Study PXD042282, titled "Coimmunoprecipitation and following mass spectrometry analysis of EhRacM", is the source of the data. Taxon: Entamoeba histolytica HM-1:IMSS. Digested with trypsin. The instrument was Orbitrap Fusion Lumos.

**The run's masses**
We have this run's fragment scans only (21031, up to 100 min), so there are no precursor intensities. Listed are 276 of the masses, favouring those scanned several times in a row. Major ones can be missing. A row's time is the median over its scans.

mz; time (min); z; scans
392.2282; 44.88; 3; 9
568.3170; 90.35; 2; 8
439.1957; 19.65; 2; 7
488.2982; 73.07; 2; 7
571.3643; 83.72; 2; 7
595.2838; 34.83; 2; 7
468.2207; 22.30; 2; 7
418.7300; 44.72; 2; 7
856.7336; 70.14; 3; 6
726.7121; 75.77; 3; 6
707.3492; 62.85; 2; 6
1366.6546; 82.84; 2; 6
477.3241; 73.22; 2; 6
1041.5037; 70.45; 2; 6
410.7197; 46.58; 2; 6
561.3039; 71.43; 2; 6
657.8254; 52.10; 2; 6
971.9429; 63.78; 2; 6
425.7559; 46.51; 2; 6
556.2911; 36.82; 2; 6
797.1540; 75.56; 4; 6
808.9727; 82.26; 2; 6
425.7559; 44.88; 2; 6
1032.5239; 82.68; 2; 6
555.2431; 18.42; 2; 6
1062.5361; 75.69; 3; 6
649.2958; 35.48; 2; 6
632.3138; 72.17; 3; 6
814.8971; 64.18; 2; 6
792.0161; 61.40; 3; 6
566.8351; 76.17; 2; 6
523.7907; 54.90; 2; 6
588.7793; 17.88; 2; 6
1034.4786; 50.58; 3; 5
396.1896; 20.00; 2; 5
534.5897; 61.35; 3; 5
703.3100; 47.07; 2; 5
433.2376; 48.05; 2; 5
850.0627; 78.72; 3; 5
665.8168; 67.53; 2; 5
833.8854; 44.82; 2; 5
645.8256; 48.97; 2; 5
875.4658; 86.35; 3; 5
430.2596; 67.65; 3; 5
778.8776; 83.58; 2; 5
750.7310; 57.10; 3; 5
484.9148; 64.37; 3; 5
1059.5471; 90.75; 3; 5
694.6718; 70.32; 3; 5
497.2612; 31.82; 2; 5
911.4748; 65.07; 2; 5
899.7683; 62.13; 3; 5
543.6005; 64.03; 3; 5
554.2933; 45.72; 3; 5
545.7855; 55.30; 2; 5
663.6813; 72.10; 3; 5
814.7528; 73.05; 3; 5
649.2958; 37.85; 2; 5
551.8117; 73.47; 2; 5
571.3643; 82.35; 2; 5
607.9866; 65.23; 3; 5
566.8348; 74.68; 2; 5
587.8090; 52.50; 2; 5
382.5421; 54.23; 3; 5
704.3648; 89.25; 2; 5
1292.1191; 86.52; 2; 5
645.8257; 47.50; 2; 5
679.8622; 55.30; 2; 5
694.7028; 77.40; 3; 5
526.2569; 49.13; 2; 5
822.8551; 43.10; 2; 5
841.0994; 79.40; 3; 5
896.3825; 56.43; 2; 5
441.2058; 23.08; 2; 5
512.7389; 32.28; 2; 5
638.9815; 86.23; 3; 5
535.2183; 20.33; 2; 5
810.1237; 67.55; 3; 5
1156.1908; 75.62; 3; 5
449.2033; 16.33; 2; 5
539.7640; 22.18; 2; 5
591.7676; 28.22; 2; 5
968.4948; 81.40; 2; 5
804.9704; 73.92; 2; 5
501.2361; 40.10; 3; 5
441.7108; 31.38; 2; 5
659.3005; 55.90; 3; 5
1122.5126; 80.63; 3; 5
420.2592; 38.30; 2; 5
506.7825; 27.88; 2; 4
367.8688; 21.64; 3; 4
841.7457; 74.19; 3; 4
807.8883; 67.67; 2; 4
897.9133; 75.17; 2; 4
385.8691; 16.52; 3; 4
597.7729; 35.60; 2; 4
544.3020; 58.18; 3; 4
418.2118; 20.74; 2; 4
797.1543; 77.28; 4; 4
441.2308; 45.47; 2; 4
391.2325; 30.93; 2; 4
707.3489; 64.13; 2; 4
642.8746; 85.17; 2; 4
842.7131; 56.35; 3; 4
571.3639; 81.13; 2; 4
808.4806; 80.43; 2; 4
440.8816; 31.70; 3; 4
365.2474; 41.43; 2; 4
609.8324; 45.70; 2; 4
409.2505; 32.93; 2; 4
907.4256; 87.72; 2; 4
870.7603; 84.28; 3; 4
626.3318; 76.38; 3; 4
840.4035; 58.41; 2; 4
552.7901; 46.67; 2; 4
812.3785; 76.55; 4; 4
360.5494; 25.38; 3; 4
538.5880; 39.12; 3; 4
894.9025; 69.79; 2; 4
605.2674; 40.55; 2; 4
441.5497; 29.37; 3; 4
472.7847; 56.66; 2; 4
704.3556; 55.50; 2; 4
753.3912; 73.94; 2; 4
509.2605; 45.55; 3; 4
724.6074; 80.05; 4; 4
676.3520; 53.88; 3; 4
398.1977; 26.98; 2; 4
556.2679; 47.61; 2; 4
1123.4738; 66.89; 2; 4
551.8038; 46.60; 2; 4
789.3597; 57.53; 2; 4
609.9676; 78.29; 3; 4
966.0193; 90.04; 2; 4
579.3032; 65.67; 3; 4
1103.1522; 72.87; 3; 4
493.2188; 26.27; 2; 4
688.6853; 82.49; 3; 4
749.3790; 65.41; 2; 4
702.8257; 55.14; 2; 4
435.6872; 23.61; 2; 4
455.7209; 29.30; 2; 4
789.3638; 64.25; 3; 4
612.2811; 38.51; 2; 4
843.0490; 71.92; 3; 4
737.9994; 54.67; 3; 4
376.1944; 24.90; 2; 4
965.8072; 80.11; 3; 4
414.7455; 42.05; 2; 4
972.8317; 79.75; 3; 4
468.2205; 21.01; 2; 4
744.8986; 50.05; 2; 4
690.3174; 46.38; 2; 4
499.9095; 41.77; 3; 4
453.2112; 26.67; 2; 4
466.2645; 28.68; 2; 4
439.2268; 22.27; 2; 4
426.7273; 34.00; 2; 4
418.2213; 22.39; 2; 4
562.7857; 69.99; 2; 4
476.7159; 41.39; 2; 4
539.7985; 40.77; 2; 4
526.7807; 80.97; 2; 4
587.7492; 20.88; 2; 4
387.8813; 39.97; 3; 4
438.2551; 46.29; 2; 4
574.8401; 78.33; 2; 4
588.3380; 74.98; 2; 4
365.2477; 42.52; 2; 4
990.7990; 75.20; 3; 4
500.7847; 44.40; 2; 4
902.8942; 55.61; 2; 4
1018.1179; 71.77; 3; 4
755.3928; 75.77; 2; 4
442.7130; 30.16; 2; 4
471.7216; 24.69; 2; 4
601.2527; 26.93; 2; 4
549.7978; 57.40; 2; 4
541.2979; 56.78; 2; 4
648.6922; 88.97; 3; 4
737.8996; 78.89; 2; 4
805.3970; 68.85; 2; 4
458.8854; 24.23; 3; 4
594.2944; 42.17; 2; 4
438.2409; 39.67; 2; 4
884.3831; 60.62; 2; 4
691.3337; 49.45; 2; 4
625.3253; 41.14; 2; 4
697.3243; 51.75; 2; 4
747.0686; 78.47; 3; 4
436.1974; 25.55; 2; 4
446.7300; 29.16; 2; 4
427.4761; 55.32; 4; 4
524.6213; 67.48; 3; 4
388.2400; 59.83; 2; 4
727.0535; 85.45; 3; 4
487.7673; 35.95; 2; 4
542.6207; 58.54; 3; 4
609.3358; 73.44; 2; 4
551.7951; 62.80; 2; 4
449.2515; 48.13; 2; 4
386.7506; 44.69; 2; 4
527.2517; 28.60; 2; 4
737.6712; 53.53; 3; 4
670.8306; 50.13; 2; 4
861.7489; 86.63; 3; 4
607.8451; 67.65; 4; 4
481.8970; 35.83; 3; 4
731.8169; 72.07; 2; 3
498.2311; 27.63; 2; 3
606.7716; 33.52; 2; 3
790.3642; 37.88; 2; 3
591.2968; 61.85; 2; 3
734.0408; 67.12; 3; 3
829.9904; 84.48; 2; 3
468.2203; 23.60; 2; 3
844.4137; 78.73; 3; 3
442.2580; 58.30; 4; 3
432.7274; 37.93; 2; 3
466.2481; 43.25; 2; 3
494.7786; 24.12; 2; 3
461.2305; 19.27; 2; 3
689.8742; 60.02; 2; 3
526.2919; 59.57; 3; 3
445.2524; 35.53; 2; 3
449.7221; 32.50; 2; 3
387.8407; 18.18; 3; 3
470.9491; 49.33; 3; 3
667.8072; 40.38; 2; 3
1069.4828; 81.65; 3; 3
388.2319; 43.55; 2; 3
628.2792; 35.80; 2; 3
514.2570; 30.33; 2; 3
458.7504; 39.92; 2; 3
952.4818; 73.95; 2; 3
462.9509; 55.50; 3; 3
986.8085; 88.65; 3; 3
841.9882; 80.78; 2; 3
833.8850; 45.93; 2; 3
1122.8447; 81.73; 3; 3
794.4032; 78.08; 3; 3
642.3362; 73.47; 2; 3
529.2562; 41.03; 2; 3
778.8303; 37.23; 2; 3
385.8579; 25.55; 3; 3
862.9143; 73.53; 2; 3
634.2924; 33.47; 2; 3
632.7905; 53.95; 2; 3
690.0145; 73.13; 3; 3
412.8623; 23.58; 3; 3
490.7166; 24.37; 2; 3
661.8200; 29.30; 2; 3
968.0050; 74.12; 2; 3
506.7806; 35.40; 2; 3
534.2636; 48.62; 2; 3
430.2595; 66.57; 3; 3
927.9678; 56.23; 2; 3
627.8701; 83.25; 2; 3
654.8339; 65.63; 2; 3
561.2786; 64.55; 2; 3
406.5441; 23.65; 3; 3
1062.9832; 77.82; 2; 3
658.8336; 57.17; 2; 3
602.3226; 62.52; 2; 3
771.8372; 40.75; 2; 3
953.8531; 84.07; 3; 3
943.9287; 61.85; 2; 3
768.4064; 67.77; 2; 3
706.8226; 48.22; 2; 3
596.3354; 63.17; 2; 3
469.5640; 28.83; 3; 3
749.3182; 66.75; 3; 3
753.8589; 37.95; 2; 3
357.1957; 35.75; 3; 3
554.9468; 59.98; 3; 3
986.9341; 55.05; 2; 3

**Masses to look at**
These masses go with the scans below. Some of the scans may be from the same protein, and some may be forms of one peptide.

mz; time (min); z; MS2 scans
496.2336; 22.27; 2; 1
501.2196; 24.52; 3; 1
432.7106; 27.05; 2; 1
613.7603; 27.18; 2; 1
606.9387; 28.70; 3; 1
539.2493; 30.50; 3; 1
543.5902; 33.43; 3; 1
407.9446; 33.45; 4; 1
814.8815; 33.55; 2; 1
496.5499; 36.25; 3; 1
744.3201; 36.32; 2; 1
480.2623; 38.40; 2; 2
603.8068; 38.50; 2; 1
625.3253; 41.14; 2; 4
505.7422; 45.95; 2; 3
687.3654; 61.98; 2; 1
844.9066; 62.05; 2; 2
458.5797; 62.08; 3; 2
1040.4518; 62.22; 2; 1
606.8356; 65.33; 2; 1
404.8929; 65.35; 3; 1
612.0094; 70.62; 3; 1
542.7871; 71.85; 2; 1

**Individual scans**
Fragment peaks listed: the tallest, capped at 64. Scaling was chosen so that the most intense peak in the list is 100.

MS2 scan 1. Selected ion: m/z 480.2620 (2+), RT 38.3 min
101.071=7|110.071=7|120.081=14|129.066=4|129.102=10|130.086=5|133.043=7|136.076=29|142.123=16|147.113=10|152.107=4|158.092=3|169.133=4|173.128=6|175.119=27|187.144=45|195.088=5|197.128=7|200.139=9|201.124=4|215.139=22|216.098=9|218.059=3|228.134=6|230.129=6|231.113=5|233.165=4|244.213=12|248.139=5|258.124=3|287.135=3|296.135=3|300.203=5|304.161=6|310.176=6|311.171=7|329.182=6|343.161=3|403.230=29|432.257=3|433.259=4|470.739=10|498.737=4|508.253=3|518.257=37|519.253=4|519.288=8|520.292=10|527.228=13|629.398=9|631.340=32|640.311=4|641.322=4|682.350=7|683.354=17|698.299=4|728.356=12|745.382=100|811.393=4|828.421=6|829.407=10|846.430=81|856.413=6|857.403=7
Interpreted peaks: 175.119 -> y1, 304.161 -> y2, 403.230 -> y3, 518.257 -> y4, 631.340 -> y5, 745.382 -> y6, 846.430 -> y7, 215.139 -> b2, 329.182 -> b3, 158.092 -> y1-NH3, 287.135 -> y2-NH3, 728.356 -> y6-NH3, 828.421 -> y7-H2O, 829.407 -> y7-NH3, 197.128 -> b2-H2O, 311.171 -> b3-H2O, 187.144 -> a2, 200.139 -> NL-CO internal, 216.098 -> TN internal, 228.134 -> NL internal, 343.161 -> NLD internal
Candidate: ITNLDVER
Confidence in the match: 0.99
Close rivals: none found
Protein: Nitrogen fixation protein NifU (EHI_049620, A0A8U0WQ51)

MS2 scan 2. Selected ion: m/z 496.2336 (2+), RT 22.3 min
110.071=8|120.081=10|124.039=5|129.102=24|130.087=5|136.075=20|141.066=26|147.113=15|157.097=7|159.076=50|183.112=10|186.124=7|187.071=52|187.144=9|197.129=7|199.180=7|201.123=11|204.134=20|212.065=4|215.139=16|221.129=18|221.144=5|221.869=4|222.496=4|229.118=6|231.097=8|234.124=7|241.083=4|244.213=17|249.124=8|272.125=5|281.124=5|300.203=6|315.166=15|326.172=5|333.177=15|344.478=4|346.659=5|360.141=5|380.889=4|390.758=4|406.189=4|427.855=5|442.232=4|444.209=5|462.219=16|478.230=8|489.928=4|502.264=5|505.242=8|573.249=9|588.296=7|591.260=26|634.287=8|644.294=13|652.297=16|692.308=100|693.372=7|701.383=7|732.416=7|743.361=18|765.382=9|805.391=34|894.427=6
Interpreted peaks: 147.113 -> y1, 204.134 -> y2, 333.177 -> y3, 462.219 -> y4, 591.260 -> y5, 692.308 -> y6, 346.659 -> y6^2+, 805.391 -> y7, 187.071 -> b2, 129.102 -> y1-H2O, 130.087 -> y1-NH3, 186.124 -> y2-H2O, 315.166 -> y3-H2O, 444.209 -> y4-H2O, 573.249 -> y5-H2O, 159.076 -> a2, 187.144 -> IT-CO internal, 197.129 -> IT-H2O internal, 215.139 -> IT internal, 231.097 -> TE internal, 360.141 -> TEE internal
Candidate: GEITEEEGK
Confidence in the match: 0.99
Close rivals: none found
Protein: Nitrogen fixation protein NifU (EHI_049620, A0A8U0WQ51)

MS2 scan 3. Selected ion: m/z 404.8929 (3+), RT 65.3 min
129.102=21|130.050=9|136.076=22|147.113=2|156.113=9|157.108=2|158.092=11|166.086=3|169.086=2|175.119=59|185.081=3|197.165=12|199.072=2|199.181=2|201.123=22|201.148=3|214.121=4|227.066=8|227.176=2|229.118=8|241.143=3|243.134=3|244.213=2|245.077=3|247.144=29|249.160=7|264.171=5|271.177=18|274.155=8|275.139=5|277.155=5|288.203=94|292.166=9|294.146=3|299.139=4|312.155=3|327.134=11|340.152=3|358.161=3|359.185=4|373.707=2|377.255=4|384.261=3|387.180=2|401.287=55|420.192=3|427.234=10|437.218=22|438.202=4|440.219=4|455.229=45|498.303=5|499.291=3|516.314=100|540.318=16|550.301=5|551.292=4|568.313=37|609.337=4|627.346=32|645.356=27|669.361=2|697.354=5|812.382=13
Interpreted peaks: 175.119 -> y1, 288.203 -> y2, 401.287 -> y3, 201.148 -> y3^2+, 516.314 -> y4, 645.356 -> y5, 292.166 -> b2, 455.229 -> b3, 568.313 -> b4, 697.354 -> b5, 812.382 -> b6, 157.108 -> y1-H2O, 158.092 -> y1-NH3, 271.177 -> y2-NH3, 384.261 -> y3-NH3, 498.303 -> y4-H2O, 499.291 -> y4-NH3, 627.346 -> y5-H2O, 274.155 -> b2-H2O, 275.139 -> b2-NH3, 437.218 -> b3-H2O, 438.202 -> b3-NH3, 550.301 -> b4-H2O, 551.292 -> b4-NH3, 264.171 -> a2, 427.234 -> a3, 540.318 -> a4, 669.361 -> a5, 199.181 -> IL-CO internal, 201.123 -> DI-CO internal, 227.066 -> ED-H2O internal, 227.176 -> IL internal, 229.118 -> DI internal, 243.134 -> LE internal, 245.077 -> ED internal, 249.160 -> YL-CO internal, 277.155 -> YL internal, 299.139 -> YY-CO internal, 327.134 -> YY internal, 340.152 -> LED-H2O internal, 358.161 -> LED internal, 440.219 -> YYL internal, 136.076 -> Y immonium
Candidate: KYYLEDILR
Confidence in the match: 0.99
Close rivals: none found
Protein: Nitrogen fixation protein NifU (EHI_049620, A0A8U0WQ51)

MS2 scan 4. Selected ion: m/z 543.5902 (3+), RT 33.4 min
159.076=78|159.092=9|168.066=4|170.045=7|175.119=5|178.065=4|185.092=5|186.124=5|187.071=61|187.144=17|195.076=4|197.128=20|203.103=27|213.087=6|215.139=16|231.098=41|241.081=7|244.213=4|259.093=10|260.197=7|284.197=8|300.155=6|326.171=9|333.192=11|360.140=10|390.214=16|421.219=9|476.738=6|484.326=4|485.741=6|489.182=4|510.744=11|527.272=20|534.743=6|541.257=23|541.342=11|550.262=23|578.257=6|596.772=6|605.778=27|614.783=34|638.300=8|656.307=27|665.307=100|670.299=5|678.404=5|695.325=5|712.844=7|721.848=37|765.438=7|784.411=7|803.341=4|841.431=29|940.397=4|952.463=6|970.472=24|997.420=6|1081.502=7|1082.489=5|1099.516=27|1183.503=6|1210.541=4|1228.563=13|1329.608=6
Against scan 2, the neutral mass is about 637.30 Da heavier. Recurring here: that scan's b2. Moved by the same mass: that scan's y1 to 784.411 (y6 here), y2 to 841.431 (y7 here), y3 to 970.472 (y8 here), y4 to 1099.516 (y9 here), y5 to 1228.563 (y10 here).
Interpreted peaks: 333.192 -> y2, 390.214 -> y3, 527.272 -> y4, 784.411 -> y6, 841.431 -> y7, 421.219 -> y7^2+, 970.472 -> y8, 485.741 -> y8^2+, 1099.516 -> y9, 550.262 -> y9^2+, 1228.563 -> y10, 614.783 -> y10^2+, 1329.608 -> y11, 665.307 -> y11^2+, 721.848 -> y12^2+, 187.071 -> b2, 300.155 -> b3, 638.300 -> y5-H2O, 952.463 -> y8-H2O, 476.738 -> y8-H2O^2+, 1081.502 -> y9-H2O, 1082.489 -> y9-NH3, 541.257 -> y9-H2O^2+, 1210.541 -> y10-H2O, 605.778 -> y10-H2O^2+, 712.844 -> y12-H2O^2+, 159.076 -> a2, 186.124 -> GK internal, 187.144 -> IT-CO internal, 197.128 -> IT-H2O internal, 203.103 -> TE-CO internal, 213.087 -> TE-H2O internal, 215.139 -> IT internal, 231.098 -> TE internal, 241.081 -> EE-H2O internal, 259.093 -> EE internal, 360.140 -> TEE internal, 489.182 -> TEEE internal, 159.092 -> W immonium
Candidate: GEITEEEGKEHGWK
Confidence in the match: 0.99
Close rivals: none found
Protein: Nitrogen fixation protein NifU (EHI_049620, A0A8U0WQ51)

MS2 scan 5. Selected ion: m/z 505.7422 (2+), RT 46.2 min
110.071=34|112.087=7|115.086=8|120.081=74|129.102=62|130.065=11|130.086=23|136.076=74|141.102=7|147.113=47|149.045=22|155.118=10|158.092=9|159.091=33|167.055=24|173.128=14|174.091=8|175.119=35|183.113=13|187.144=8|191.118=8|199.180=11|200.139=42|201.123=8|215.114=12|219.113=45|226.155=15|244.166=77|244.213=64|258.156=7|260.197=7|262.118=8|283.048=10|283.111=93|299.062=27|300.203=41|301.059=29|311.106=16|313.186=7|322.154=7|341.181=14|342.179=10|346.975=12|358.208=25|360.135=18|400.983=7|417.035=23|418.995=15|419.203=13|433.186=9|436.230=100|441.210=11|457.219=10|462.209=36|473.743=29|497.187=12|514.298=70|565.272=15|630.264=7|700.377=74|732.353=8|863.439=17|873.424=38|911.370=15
Interpreted peaks: 147.113 -> y1, 244.166 -> y2, 358.208 -> y3, 514.298 -> y5, 700.377 -> y6, 863.439 -> y7, 311.106 -> b2, 497.187 -> b3, 129.102 -> y1-H2O, 130.086 -> y1-NH3, 226.155 -> y2-H2O, 341.181 -> y3-NH3, 342.179 -> y6-NH3^2+, 433.186 -> b3-CH4SO, 283.111 -> a2, 473.743 -> parent-CH4SO^2+, 457.219 -> WGVN internal, 136.076 -> Y immonium, 159.091 -> W immonium
Candidate: M[+15.9949]YWGVNPK
Confidence in the match: 0.99
Close rivals: none found
Protein: Nitrogen fixation protein NifU (EHI_049620, A0A8U0WQ51)

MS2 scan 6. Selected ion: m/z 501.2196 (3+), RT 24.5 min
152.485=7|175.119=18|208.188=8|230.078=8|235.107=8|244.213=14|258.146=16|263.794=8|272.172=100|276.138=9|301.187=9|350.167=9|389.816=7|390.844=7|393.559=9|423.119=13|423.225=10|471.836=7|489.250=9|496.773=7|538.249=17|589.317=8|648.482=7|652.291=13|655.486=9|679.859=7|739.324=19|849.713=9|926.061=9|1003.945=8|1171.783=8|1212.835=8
Interpreted peaks: 423.225 -> y3, 538.249 -> y4, 652.291 -> y5, 739.324 -> y6, 276.138 -> b2, 489.250 -> b4, 258.146 -> y2-H2O
Candidate: M[+15.9949]KVNC[+57.0215]NSNDFEK
Confidence in the match: 0.99
Close rivals: none found
Protein: Nitrogen fixation protein NifU (EHI_049620, A0A8U0WQ51)

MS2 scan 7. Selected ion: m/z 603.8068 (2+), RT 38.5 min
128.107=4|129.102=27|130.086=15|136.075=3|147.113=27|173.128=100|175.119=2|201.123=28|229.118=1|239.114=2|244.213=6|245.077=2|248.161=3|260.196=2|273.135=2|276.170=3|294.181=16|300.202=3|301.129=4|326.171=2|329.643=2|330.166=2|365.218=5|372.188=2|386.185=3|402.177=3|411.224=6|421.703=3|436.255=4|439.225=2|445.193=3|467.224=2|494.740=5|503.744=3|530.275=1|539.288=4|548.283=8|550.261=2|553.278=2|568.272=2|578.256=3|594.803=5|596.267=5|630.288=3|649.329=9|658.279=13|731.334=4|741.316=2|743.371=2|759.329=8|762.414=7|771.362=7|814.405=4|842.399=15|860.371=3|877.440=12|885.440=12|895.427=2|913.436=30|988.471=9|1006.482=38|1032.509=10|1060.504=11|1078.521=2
Interpreted peaks: 147.113 -> y1, 248.161 -> y2, 411.224 -> y3, 548.283 -> y4, 649.329 -> y5, 762.414 -> y6, 877.440 -> y7, 439.225 -> y7^2+, 1006.482 -> y8, 503.744 -> y8^2+, 553.278 -> y9^2+, 201.123 -> b2, 330.166 -> b3, 445.193 -> b4, 1060.504 -> b9, 129.102 -> y1-H2O, 130.086 -> y1-NH3, 530.275 -> y4-H2O, 988.471 -> y8-H2O, 494.740 -> y8-H2O^2+, 173.128 -> a2, 594.803 -> parent-H2O^2+, 229.118 -> VE internal, 239.114 -> TH internal, 245.077 -> ED internal, 273.135 -> HY-CO internal, 301.129 -> HY internal, 402.177 -> THY internal, 467.224 -> DITH internal, 136.075 -> Y immonium
Candidate: TVEDITHYTK
Confidence in the match: 0.99
Close rivals: none found
Protein: Nitrogen fixation protein NifU (EHI_049620, A0A8U0WQ51)

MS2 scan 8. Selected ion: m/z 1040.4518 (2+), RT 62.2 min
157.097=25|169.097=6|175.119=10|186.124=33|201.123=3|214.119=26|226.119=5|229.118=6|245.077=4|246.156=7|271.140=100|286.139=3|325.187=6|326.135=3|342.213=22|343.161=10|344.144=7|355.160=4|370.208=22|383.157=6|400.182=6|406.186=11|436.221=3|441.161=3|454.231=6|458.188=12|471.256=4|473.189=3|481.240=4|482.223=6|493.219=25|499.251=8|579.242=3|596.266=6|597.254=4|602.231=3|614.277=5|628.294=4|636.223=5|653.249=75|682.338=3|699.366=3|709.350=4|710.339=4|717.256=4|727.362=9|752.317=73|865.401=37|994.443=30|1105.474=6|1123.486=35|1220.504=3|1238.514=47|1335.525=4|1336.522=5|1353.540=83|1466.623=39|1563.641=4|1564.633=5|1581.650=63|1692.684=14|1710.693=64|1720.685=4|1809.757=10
Interpreted peaks: 175.119 -> y1, 246.156 -> y2, 406.186 -> y3, 493.219 -> y4, 653.249 -> y5, 752.317 -> y6, 865.401 -> y7, 994.443 -> y8, 1123.486 -> y9, 1238.514 -> y10, 1353.540 -> y11, 1466.623 -> y12, 1581.650 -> y13, 1710.693 -> y14, 1809.757 -> y15, 157.097 -> b2, 271.140 -> b3, 370.208 -> b4, 499.251 -> b5, 614.277 -> b6, 727.362 -> b7, 636.223 -> y5-NH3, 1105.474 -> y9-H2O, 1220.504 -> y10-H2O, 1335.525 -> y11-H2O, 1336.522 -> y11-NH3, 1563.641 -> y13-H2O, 1564.633 -> y13-NH3, 1692.684 -> y14-H2O, 481.240 -> b5-H2O, 482.223 -> b5-NH3, 596.266 -> b6-H2O, 597.254 -> b6-NH3, 709.350 -> b7-H2O, 710.339 -> b7-NH3, 342.213 -> a4, 471.256 -> a5, 699.366 -> a7, 186.124 -> VN-CO internal, 201.123 -> VE-CO internal, 214.119 -> VN internal, 229.118 -> VE internal, 245.077 -> ED internal, 326.135 -> VED-H2O internal, 343.161 -> NVE internal, 344.144 -> VED internal, 458.188 -> NVED internal, 473.189 -> EDLD internal
Candidate: GVNVEDLDDEEIVC[+57.0215]SC[+57.0215]AR
Confidence in the match: 0.99
Close rivals: none found
Protein: Nitrogen fixation protein NifU (EHI_049620, A0A8U0WQ51)

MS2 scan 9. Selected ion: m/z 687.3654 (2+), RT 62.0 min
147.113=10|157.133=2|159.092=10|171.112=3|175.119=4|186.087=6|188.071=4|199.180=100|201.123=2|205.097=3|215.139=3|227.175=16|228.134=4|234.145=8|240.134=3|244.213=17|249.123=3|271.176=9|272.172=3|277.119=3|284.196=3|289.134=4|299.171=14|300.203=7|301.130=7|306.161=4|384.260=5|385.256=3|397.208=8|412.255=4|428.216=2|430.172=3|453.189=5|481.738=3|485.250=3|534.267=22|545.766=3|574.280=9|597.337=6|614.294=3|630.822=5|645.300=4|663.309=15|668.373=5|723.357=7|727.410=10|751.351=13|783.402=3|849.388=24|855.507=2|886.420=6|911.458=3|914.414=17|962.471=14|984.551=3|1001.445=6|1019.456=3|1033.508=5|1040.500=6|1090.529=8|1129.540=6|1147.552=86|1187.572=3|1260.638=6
Interpreted peaks: 147.113 -> y1, 234.145 -> y2, 397.208 -> y3, 534.267 -> y4, 663.309 -> y5, 849.388 -> y6, 962.471 -> y7, 481.738 -> y7^2+, 1033.508 -> y8, 1090.529 -> y9, 545.766 -> y9^2+, 1147.552 -> y10, 574.280 -> y10^2+, 1260.638 -> y11, 630.822 -> y11^2+, 227.175 -> b2, 284.196 -> b3, 412.255 -> b5, 645.300 -> y5-H2O, 1129.540 -> y10-H2O, 199.180 -> a2, 384.260 -> a5, 171.112 -> IG internal, 186.087 -> GGA internal, 228.134 -> IGG internal, 299.171 -> IGGA internal, 301.130 -> HY internal, 430.172 -> EHY internal, 453.189 -> WEH internal, 159.092 -> W immonium
Candidate: LIGGALWEHYSK
Confidence in the match: 0.99
Close rivals: none found
Protein: Nitrogen fixation protein NifU (EHI_049620, A0A8U0WQ51)

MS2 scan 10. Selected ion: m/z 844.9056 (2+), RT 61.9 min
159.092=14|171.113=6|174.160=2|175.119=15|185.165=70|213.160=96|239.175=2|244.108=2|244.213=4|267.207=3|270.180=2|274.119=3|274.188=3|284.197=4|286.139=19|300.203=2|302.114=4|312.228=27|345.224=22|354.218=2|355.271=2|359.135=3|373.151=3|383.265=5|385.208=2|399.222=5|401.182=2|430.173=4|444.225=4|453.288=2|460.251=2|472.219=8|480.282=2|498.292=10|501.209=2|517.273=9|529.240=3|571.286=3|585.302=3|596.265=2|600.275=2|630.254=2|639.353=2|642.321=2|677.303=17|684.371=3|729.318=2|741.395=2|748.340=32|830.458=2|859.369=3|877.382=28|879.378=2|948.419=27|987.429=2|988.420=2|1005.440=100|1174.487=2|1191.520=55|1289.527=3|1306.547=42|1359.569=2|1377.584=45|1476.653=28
Interpreted peaks: 175.119 -> y1, 274.188 -> y2, 345.224 -> y3, 460.251 -> y4, 517.273 -> y5, 677.303 -> y6, 748.340 -> y7, 877.382 -> y8, 948.419 -> y9, 1005.440 -> y10, 1191.520 -> y11, 596.265 -> y11^2+, 1306.547 -> y12, 1377.584 -> y13, 1476.653 -> y14, 213.160 -> b2, 312.228 -> b3, 383.265 -> b4, 498.292 -> b5, 684.371 -> b6, 741.395 -> b7, 859.369 -> y8-H2O, 987.429 -> y10-H2O, 988.420 -> y10-NH3, 1174.487 -> y11-NH3, 1289.527 -> y12-NH3, 1359.569 -> y13-H2O, 480.282 -> b5-H2O, 185.165 -> a2, 355.271 -> a4, 171.113 -> VA internal, 244.108 -> WG internal, 274.119 -> DW-CO internal, 284.197 -> IVA internal, 286.139 -> VAD internal, 302.114 -> DW internal, 359.135 -> DWG internal, 373.151 -> ADW internal, 399.222 -> IVAD internal, 430.173 -> ADWG internal, 472.219 -> VADW internal, 159.092 -> W immonium
Candidate: VIVADWGAEAC[+57.0215]GDAVR
Confidence in the match: 0.99
Close rivals: none found
Protein: Nitrogen fixation protein NifU (EHI_049620, A0A8U0WQ51)

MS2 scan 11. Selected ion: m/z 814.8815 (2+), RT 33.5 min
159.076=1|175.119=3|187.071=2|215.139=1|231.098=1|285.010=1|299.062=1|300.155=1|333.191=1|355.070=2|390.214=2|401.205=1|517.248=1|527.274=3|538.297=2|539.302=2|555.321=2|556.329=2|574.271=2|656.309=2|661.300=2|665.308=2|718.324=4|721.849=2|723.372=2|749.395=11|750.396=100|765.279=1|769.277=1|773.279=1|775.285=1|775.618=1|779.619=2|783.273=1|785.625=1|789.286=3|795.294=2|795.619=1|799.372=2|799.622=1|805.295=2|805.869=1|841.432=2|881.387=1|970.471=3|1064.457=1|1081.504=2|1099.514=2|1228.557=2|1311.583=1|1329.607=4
Same neutral mass as scan 4, in a different charge state and at about the same time. The peaks in common include scan 4's y4, y7, y8, y9, y10, y11, y11^2+ and y12^2+.
Interpreted peaks: 333.191 -> y2, 390.214 -> y3, 527.274 -> y4, 656.309 -> y5, 841.432 -> y7, 970.471 -> y8, 1099.514 -> y9, 1228.557 -> y10, 1329.607 -> y11, 665.308 -> y11^2+, 721.849 -> y12^2+, 187.071 -> b2, 300.155 -> b3, 401.205 -> b4, 1081.504 -> y9-H2O, 1311.583 -> y11-H2O, 159.076 -> a2, 805.869 -> parent-H2O^2+
Candidate: GEITEEEGKEHGWK
Confidence in the match: 0.99
Close rivals: none found
Protein: Nitrogen fixation protein NifU (EHI_049620, A0A8U0WQ51)

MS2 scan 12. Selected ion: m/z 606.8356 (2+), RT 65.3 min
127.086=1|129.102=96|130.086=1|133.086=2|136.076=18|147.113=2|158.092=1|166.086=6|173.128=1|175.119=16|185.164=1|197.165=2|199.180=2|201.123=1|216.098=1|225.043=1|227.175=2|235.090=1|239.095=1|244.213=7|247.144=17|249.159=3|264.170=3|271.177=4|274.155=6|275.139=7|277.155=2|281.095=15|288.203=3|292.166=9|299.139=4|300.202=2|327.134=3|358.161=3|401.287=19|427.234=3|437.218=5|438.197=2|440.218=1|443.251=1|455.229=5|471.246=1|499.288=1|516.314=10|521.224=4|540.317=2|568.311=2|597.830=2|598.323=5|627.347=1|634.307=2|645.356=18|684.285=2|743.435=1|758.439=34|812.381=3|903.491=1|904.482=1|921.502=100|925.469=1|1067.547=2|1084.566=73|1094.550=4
Same neutral mass as scan 3, at another charge and at about the same time. Shared peaks include scan 3's b3, b4, b6, y1, y2, y3, y4 and y5.
Interpreted peaks: 175.119 -> y1, 288.203 -> y2, 401.287 -> y3, 516.314 -> y4, 645.356 -> y5, 758.439 -> y6, 921.502 -> y7, 1084.566 -> y8, 292.166 -> b2, 455.229 -> b3, 568.311 -> b4, 812.381 -> b6, 925.469 -> b7, 158.092 -> y1-NH3, 271.177 -> y2-NH3, 499.288 -> y4-NH3, 627.347 -> y5-H2O, 903.491 -> y7-H2O, 904.482 -> y7-NH3, 1067.547 -> y8-NH3, 274.155 -> b2-H2O, 275.139 -> b2-NH3, 437.218 -> b3-H2O, 438.197 -> b3-NH3, 264.170 -> a2, 427.234 -> a3, 540.317 -> a4, 597.830 -> parent-H2O^2+, 598.323 -> parent-NH3^2+, 199.180 -> IL-CO internal, 227.175 -> IL internal, 249.159 -> YL-CO internal, 277.155 -> YL internal, 299.139 -> YY-CO internal, 327.134 -> YY internal, 358.161 -> LED internal, 440.218 -> YYL internal, 471.246 -> LEDI internal, 521.224 -> YLED internal, 136.076 -> Y immonium
Candidate: KYYLEDILR
Confidence in the match: 0.99
Close rivals: none found
Protein: Nitrogen fixation protein NifU (EHI_049620, A0A8U0WQ51)

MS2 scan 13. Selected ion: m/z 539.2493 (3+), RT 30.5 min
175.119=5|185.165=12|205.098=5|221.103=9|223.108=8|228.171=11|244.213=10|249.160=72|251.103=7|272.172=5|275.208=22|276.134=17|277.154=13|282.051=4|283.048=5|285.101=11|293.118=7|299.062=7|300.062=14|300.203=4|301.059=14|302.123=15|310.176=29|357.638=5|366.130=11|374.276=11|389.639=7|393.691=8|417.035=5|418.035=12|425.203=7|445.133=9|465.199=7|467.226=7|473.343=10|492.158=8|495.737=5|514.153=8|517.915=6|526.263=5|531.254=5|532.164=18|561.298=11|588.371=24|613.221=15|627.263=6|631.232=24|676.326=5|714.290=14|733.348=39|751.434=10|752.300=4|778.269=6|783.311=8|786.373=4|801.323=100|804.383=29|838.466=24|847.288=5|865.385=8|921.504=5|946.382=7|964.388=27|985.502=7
Interpreted peaks: 275.208 -> y2, 374.276 -> y3, 473.343 -> y4, 588.371 -> y5, 751.434 -> y6, 838.466 -> y7, 985.502 -> y8, 285.101 -> b2, 445.133 -> b3, 532.164 -> b4, 631.232 -> b5, 778.269 -> b6, 389.639 -> b6^2+, 921.504 -> y8-CH4SO, 221.103 -> b2-CH4SO, 514.153 -> b4-H2O, 613.221 -> b5-H2O, 847.288 -> b7-H2O, 517.915 -> parent-CH4SO^3+, 366.130 -> SYD internal, 465.199 -> SYDV internal
Candidate: M[+15.9949]HC[+57.0215]SVM[+15.9949]SYDVVKK
Confidence in the match: 0.99
Close rivals: none found
Protein: Nitrogen fixation protein NifU (EHI_049620, A0A8U0WQ51)

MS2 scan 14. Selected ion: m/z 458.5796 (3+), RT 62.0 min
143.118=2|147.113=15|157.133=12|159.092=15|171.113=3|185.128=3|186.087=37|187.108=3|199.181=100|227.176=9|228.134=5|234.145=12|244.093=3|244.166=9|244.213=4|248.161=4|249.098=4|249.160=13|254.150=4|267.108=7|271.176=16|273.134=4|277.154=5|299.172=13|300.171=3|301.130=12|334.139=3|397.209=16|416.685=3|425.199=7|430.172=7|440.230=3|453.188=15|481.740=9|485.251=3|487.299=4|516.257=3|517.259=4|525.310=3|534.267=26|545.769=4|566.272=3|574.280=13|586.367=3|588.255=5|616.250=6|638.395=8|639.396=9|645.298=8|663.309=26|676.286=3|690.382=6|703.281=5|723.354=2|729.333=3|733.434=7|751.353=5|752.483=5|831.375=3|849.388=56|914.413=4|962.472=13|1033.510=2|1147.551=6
Same neutral mass as scan 9, in a different charge state and at about the same time. Recurring here: that scan's y5, y6, y7, y7^2+, y8, y9^2+, y10 and y10^2+.
Interpreted peaks: 147.113 -> y1, 234.145 -> y2, 397.209 -> y3, 534.267 -> y4, 663.309 -> y5, 849.388 -> y6, 425.199 -> y6^2+, 962.472 -> y7, 481.740 -> y7^2+, 1033.510 -> y8, 517.259 -> y8^2+, 545.769 -> y9^2+, 1147.551 -> y10, 574.280 -> y10^2+, 227.176 -> b2, 516.257 -> y4-H2O, 645.298 -> y5-H2O, 831.375 -> y6-H2O, 416.685 -> y6-NH3^2+, 199.181 -> a2, 143.118 -> IG-CO internal, 157.133 -> AL-CO internal, 171.113 -> IG internal, 185.128 -> AL internal, 186.087 -> GGA internal, 228.134 -> IGG internal, 249.098 -> EH-H2O internal, 267.108 -> EH internal, 273.134 -> HY-CO internal, 299.172 -> IGGA internal, 300.171 -> LW internal, 301.130 -> HY internal, 430.172 -> EHY internal, 453.188 -> WEH internal, 566.272 -> LWEH internal, 616.250 -> WEHY internal, 159.092 -> W immonium
Candidate: LIGGALWEHYSK
Confidence in the match: 0.99
Close rivals: none found
Protein: Nitrogen fixation protein NifU (EHI_049620, A0A8U0WQ51)

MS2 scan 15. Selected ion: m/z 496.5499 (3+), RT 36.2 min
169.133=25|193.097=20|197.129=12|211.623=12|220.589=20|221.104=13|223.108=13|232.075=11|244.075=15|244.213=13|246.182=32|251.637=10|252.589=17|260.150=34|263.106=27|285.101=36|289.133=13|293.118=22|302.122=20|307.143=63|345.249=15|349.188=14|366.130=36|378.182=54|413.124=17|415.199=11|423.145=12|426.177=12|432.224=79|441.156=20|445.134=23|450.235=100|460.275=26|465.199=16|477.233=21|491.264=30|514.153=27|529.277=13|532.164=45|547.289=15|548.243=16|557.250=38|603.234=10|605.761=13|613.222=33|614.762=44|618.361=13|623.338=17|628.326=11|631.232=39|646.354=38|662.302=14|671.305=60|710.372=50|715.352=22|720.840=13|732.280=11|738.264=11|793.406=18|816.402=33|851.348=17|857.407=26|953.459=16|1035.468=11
Relative to scan 13, this peptide measures about 128.10 Da lighter. Shared peaks include scan 13's b2, b3, b4 and b5. Shifted by that mass: scan 13's y3 to 246.182 (y2 here), y4 to 345.249 (y3 here), y5 to 460.275 (y4 here), y6 to 623.338 (y5 here), y7 to 710.372 (y6 here).
Interpreted peaks: 246.182 -> y2, 345.249 -> y3, 460.275 -> y4, 623.338 -> y5, 710.372 -> y6, 857.407 -> y7, 285.101 -> b2, 445.134 -> b3, 532.164 -> b4, 631.232 -> b5, 793.406 -> y7-CH4SO, 221.104 -> b2-CH4SO, 514.153 -> b4-H2O, 613.222 -> b5-H2O, 603.234 -> a5, 366.130 -> SYD internal, 465.199 -> SYDV internal, 477.233 -> YDVV internal
Candidate: M[+15.9949]HC[+57.0215]SVM[+15.9949]SYDVVK
Confidence in the match: 0.99
Close rivals: none found
Protein: Nitrogen fixation protein NifU (EHI_049620, A0A8U0WQ51)
Further peaks fit a co-eluting peptide: KGYTPVLDC[+57.0215]HTSHIAC[+57.0215]K/4 at m/z 497.49, with 307.143 -> y2, 349.188 -> b3, 378.182 -> y3, 450.235 -> b4, 491.264 -> y4, 547.289 -> b5, 628.326 -> y5, 646.354 -> b6, 715.352 -> y6, 816.402 -> y7, 953.459 -> y8

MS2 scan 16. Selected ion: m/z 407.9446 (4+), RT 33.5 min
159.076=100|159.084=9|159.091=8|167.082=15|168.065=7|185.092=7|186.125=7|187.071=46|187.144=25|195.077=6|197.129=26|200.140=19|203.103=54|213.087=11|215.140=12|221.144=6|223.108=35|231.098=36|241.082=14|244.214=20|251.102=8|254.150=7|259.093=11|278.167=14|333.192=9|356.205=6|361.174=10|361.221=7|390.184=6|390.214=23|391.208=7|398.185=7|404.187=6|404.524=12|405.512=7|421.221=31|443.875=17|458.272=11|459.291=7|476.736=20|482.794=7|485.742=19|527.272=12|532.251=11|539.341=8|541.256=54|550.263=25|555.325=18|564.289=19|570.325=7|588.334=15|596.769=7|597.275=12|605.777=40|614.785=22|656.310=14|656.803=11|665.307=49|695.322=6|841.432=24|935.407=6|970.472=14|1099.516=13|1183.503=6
The same neutral mass as scan 4, in a different charge state and at about the same time. The peaks in common include scan 4's y7, y7^2+, y8, y8^2+, y9, y9^2+, y10^2+ and y11^2+.
Interpreted peaks: 333.192 -> y2, 390.214 -> y3, 527.272 -> y4, 656.310 -> y5, 841.432 -> y7, 421.221 -> y7^2+, 970.472 -> y8, 485.742 -> y8^2+, 1099.516 -> y9, 550.263 -> y9^2+, 614.785 -> y10^2+, 665.307 -> y11^2+, 443.875 -> y11^3+, 187.071 -> b2, 476.736 -> y8-H2O^2+, 541.256 -> y9-H2O^2+, 605.777 -> y10-H2O^2+, 159.076 -> a2, 186.125 -> GK internal, 187.144 -> IT-CO internal, 197.129 -> IT-H2O internal, 203.103 -> TE-CO internal, 213.087 -> TE-H2O internal, 215.140 -> IT internal, 231.098 -> TE internal, 241.082 -> EE-H2O internal, 259.093 -> EE internal, 159.091 -> W immonium
Candidate: GEITEEEGKEHGWK
Confidence in the match: 0.99
Close rivals: none found
Protein: Nitrogen fixation protein NifU (EHI_049620, A0A8U0WQ51)

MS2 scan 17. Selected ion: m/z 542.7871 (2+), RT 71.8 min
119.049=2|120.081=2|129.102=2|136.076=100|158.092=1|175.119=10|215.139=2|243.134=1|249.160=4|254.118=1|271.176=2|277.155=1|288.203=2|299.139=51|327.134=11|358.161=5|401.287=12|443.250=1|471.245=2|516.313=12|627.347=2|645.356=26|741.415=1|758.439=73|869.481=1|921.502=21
Compared with scan 12, this peptide measures about 128.10 Da lighter. Recurring here: scan 12's y1, y2, y3, y4, y5, y6 and y7. Moved by the same mass: that scan's b3 to 327.134 (b2 here).
Interpreted peaks: 175.119 -> y1, 288.203 -> y2, 401.287 -> y3, 516.313 -> y4, 645.356 -> y5, 758.439 -> y6, 921.502 -> y7, 327.134 -> b2, 158.092 -> y1-NH3, 271.176 -> y2-NH3, 627.347 -> y5-H2O, 741.415 -> y6-NH3, 299.139 -> a2, 215.139 -> LE-CO internal, 243.134 -> LE internal, 249.160 -> YL-CO internal, 277.155 -> YL internal, 358.161 -> LED internal, 471.245 -> LEDI internal, 136.076 -> Y immonium
Candidate: YYLEDILR
Confidence in the match: 0.99
Close rivals: none found
Protein: Nitrogen fixation protein NifU (EHI_049620, A0A8U0WQ51)

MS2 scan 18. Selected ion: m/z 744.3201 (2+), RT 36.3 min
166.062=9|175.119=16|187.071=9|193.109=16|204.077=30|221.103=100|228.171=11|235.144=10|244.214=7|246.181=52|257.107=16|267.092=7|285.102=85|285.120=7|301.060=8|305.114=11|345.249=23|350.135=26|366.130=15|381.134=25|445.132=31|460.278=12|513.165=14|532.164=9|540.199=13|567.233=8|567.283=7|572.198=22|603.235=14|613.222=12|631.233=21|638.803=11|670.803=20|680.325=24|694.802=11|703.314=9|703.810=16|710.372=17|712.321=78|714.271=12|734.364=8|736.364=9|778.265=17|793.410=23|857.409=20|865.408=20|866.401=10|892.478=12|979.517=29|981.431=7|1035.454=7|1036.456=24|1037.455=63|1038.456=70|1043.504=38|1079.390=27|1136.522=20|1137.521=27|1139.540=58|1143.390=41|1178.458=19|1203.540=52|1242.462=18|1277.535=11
Same neutral mass as scan 15, at another charge and at about the same time. The peaks in common include scan 15's b3, b4, b5, y2, y3, y4, y6 and y7.
Interpreted peaks: 246.181 -> y2, 345.249 -> y3, 460.278 -> y4, 710.372 -> y6, 857.409 -> y7, 1043.504 -> y9, 1203.540 -> y10, 670.803 -> y11^2+, 285.102 -> b2, 445.132 -> b3, 532.164 -> b4, 631.233 -> b5, 778.265 -> b6, 1143.390 -> b9, 572.198 -> b9^2+, 1242.462 -> b10, 228.171 -> y2-H2O, 793.410 -> y7-CH4SO, 892.478 -> y8-CH4SO, 1139.540 -> y10-CH4SO, 638.803 -> y11-CH4SO^2+, 221.103 -> b2-CH4SO, 267.092 -> b2-H2O, 381.134 -> b3-CH4SO, 567.233 -> b5-CH4SO, 613.222 -> b5-H2O, 714.271 -> b6-CH4SO, 1079.390 -> b9-CH4SO, 1178.458 -> b10-CH4SO, 1277.535 -> b11-CH4SO, 257.107 -> a2, 603.235 -> a5, 712.321 -> parent-CH4SO^2+, 366.130 -> SYD internal, 513.165 -> M[+15.9949]SYD internal
Candidate: M[+15.9949]HC[+57.0215]SVM[+15.9949]SYDVVK
Confidence in the match: 0.99
Close rivals: none found
Protein: Nitrogen fixation protein NifU (EHI_049620, A0A8U0WQ51)

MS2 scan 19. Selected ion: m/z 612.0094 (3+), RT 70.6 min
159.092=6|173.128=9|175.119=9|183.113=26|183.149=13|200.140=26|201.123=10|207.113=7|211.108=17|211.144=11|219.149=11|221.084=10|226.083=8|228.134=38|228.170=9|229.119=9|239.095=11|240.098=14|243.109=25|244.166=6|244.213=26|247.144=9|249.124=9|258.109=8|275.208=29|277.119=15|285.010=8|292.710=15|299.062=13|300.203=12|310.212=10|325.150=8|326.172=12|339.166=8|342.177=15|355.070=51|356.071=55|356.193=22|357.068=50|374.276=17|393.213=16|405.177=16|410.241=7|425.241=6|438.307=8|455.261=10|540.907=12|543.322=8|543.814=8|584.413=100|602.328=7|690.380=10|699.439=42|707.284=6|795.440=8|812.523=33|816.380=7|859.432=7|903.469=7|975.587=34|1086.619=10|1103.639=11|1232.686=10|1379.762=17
Interpreted peaks: 275.208 -> y2, 374.276 -> y3, 584.413 -> y5, 292.710 -> y5^2+, 699.439 -> y6, 812.523 -> y7, 975.587 -> y8, 1103.639 -> y9, 1232.686 -> y10, 1379.762 -> y11, 690.380 -> y11^2+, 228.134 -> b2, 356.193 -> b3, 455.261 -> b4, 602.328 -> b5, 859.432 -> b7, 1086.619 -> y9-NH3, 543.322 -> y9-H2O^2+, 543.814 -> y9-NH3^2+, 211.108 -> b2-NH3, 339.166 -> b3-NH3, 200.140 -> a2, 183.149 -> PI-CO internal, 201.123 -> ID-CO internal, 211.144 -> PI internal, 219.149 -> VF-CO internal, 228.170 -> VK internal, 229.119 -> ID internal, 240.098 -> EQ-H2O internal, 243.109 -> NQ internal, 247.144 -> VF internal, 249.124 -> FE-CO internal, 258.109 -> EQ internal, 277.119 -> FE internal, 310.212 -> PIV internal, 326.172 -> IDP internal, 342.177 -> NQV internal, 405.177 -> FEQ internal, 425.241 -> DPIV internal, 438.307 -> PIVK internal
Candidate: LNQVFEQYIDPIVKK
Confidence in the match: 0.99
Close rivals: none found
Protein: Nitrogen fixation protein NifU (EHI_049620, A0A8U0WQ51)

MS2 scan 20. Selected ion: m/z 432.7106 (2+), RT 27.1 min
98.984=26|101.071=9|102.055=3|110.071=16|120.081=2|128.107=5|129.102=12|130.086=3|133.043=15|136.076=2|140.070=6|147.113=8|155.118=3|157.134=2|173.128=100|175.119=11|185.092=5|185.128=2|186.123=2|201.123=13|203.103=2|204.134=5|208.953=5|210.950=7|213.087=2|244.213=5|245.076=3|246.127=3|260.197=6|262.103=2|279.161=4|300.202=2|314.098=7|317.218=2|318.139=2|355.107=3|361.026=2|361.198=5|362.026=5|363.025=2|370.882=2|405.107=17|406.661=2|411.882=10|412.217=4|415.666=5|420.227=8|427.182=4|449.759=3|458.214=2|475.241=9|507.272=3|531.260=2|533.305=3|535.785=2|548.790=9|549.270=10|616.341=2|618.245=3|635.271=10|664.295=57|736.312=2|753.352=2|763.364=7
Interpreted peaks: 147.113 -> y1, 260.197 -> y2, 420.227 -> y3, 549.270 -> y4, 664.295 -> y5, 763.364 -> y6, 201.123 -> b2, 129.102 -> y1-H2O, 130.086 -> y1-NH3, 531.260 -> y4-H2O, 427.182 -> b4-H2O, 173.128 -> a2, 245.076 -> DE internal, 405.107 -> DEC[+57.0215] internal, 102.055 -> E immonium, 133.043 -> C(cam) immonium
Candidate: TVDEC[+57.0215]LK
Confidence in the match: 0.99
Close rivals: none found
Protein: Nitrogen fixation protein NifU (EHI_049620, A0A8U0WQ51)

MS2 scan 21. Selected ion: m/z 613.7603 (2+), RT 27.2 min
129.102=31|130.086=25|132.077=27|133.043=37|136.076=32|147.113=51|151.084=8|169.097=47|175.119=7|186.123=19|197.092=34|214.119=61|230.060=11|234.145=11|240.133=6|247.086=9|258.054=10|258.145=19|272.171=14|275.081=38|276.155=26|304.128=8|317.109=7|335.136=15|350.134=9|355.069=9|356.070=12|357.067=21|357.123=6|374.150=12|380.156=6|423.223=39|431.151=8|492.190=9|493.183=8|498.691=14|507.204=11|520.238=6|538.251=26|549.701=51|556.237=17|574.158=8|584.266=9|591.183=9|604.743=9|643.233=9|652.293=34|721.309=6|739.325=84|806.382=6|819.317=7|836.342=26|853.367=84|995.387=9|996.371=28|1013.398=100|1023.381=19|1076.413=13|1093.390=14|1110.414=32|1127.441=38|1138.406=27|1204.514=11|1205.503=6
Compared with scan 6, the neutral mass is about 275.13 Da lighter. The peaks in common include that scan's y3, y4, y5 and y6. Moved by the same mass: scan 6's b4 to 214.119 (b2 here).
Interpreted peaks: 147.113 -> y1, 276.155 -> y2, 423.223 -> y3, 538.251 -> y4, 652.293 -> y5, 739.325 -> y6, 853.367 -> y7, 1013.398 -> y8, 507.204 -> y8^2+, 1127.441 -> y9, 214.119 -> b2, 374.150 -> b3, 129.102 -> y1-H2O, 130.086 -> y1-NH3, 258.145 -> y2-H2O, 520.238 -> y4-H2O, 721.309 -> y6-H2O, 836.342 -> y7-NH3, 995.387 -> y8-H2O, 996.371 -> y8-NH3, 498.691 -> y8-NH3^2+, 1110.414 -> y9-NH3, 197.092 -> b2-NH3, 357.123 -> b3-NH3, 186.123 -> a2, 247.086 -> NC[+57.0215]-CO internal, 275.081 -> NC[+57.0215] internal, 317.109 -> SND internal, 431.151 -> NSND internal, 133.043 -> C(cam) immonium
Candidate: VNC[+57.0215]NSNDFEK
Confidence in the match: 0.99
Close rivals: none found
Protein: Nitrogen fixation protein NifU (EHI_049620, A0A8U0WQ51)

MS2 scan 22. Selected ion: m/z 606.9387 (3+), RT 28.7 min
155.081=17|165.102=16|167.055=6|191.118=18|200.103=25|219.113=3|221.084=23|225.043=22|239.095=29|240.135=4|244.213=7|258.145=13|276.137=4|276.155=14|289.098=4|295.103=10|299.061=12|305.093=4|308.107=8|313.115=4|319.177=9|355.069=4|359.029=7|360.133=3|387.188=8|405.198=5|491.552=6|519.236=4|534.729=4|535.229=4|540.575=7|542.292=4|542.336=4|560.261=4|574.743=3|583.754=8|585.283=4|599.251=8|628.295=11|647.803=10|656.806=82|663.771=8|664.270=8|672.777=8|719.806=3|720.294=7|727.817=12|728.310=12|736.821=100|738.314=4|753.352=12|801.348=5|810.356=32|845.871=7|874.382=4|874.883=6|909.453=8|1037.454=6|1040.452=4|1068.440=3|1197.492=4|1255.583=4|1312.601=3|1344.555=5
Interpreted peaks: 276.155 -> y2, 405.198 -> y3, 753.352 -> y7, 909.453 -> y8, 1255.583 -> y11, 628.295 -> y11^2+, 1312.601 -> y12, 656.806 -> y12^2+, 736.821 -> y13^2+, 810.356 -> y14^2+, 540.575 -> y14^3+, 845.871 -> y15^2+, 874.382 -> y16^2+, 200.103 -> b3, 258.145 -> y2-H2O, 387.188 -> y3-H2O, 647.803 -> y12-H2O^2+, 727.817 -> y13-H2O^2+, 728.310 -> y13-NH3^2+, 801.348 -> y14-H2O^2+, 155.081 -> PG internal, 191.118 -> AF-CO internal, 219.113 -> AF internal, 305.093 -> C[+57.0215]GS internal, 308.107 -> FC[+57.0215] internal, 874.883 -> y16^2+ M+1
Candidate: AGAFC[+57.0215]GSC[+57.0215]VRPGGHEEK
Confidence in the match: 0.99
Close rivals: none found
Protein: Nitrogen fixation protein NifU (EHI_049620, A0A8U0WQ51)

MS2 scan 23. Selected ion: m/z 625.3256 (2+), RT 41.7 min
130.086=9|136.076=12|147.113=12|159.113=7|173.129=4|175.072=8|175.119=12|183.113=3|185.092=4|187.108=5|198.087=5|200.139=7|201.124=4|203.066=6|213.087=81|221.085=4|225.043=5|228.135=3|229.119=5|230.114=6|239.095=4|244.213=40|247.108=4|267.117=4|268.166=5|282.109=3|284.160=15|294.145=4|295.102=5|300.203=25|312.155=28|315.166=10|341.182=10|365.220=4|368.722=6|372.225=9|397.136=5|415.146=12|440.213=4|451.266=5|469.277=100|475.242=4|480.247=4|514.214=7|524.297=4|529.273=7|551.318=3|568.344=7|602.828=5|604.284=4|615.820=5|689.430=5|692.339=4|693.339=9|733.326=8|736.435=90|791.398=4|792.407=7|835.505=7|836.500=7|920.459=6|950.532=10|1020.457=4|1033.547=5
Interpreted peaks: 147.113 -> y1, 372.225 -> y3, 469.277 -> y4, 568.344 -> y5, 736.435 -> y7, 368.722 -> y7^2+, 835.505 -> y8, 950.532 -> y9, 524.297 -> y10^2+, 203.066 -> b2, 415.146 -> b4, 514.214 -> b5, 130.086 -> y1-NH3, 451.266 -> y4-H2O, 551.318 -> y5-NH3, 282.109 -> b3-H2O, 397.136 -> b4-H2O, 175.072 -> a2, 185.092 -> SP internal, 213.087 -> PD internal, 268.166 -> VPA internal, 312.155 -> PDV internal, 365.220 -> PAVP internal, 480.247 -> PDVPA internal
Candidate: DSPDVPAVPPQK
Confidence in the match: 0.99
Close rivals: none found
Protein: Nitrogen fixation protein NifU (EHI_049620, A0A8U0WQ51)

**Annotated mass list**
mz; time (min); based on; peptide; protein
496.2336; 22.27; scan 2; GEITEEEGK; Nitrogen fixation protein NifU (A0A8U0WQ51)
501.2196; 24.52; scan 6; M[+15.9949]KVNC[+57.0215]NSNDFEK; Nitrogen fixation protein NifU (A0A8U0WQ51)
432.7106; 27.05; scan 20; TVDEC[+57.0215]LK; Nitrogen fixation protein NifU (A0A8U0WQ51)
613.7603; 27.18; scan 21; VNC[+57.0215]NSNDFEK; Nitrogen fixation protein NifU (A0A8U0WQ51)
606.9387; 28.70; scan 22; AGAFC[+57.0215]GSC[+57.0215]VRPGGHEEK; Nitrogen fixation protein NifU (A0A8U0WQ51)
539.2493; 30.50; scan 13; M[+15.9949]HC[+57.0215]SVM[+15.9949]SYDVVKK; Nitrogen fixation protein NifU (A0A8U0WQ51)
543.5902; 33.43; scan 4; GEITEEEGKEHGWK; Nitrogen fixation protein NifU (A0A8U0WQ51)
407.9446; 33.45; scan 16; GEITEEEGKEHGWK; Nitrogen fixation protein NifU (A0A8U0WQ51)
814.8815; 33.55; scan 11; GEITEEEGKEHGWK; Nitrogen fixation protein NifU (A0A8U0WQ51)
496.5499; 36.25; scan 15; M[+15.9949]HC[+57.0215]SVM[+15.9949]SYDVVK; Nitrogen fixation protein NifU (A0A8U0WQ51)
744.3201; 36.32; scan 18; M[+15.9949]HC[+57.0215]SVM[+15.9949]SYDVVK; Nitrogen fixation protein NifU (A0A8U0WQ51)
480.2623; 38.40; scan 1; ITNLDVER; Nitrogen fixation protein NifU (A0A8U0WQ51)
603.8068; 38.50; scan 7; TVEDITHYTK; Nitrogen fixation protein NifU (A0A8U0WQ51)
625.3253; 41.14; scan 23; DSPDVPAVPPQK; Nitrogen fixation protein NifU (A0A8U0WQ51)
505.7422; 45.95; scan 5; M[+15.9949]YWGVNPK; Nitrogen fixation protein NifU (A0A8U0WQ51)
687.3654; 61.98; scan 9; LIGGALWEHYSK; Nitrogen fixation protein NifU (A0A8U0WQ51)
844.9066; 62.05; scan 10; VIVADWGAEAC[+57.0215]GDAVR; Nitrogen fixation protein NifU (A0A8U0WQ51)
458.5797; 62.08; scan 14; LIGGALWEHYSK; Nitrogen fixation protein NifU (A0A8U0WQ51)
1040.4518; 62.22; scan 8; GVNVEDLDDEEIVC[+57.0215]SC[+57.0215]AR; Nitrogen fixation protein NifU (A0A8U0WQ51)
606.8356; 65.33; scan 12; KYYLEDILR; Nitrogen fixation protein NifU (A0A8U0WQ51)
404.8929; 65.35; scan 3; KYYLEDILR; Nitrogen fixation protein NifU (A0A8U0WQ51)
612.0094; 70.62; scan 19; LNQVFEQYIDPIVKK; Nitrogen fixation protein NifU (A0A8U0WQ51)
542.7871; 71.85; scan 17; YYLEDILR; Nitrogen fixation protein NifU (A0A8U0WQ51)

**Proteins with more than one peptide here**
- Scans 1, 2, 3, 4, 5, 6, 7, 8, 9, 10, 11, 12, 13, 14, 15, 16, 17, 18, 19, 20, 21, 22 and 23: 18 peptides of Nitrogen fixation protein NifU (EHI_049620, A0A8U0WQ51). These scans cover residues 6-17, 30-67, 99-113, 117-141, 148-165, 182-217, 228-239 and 249-263 of its 348 residues.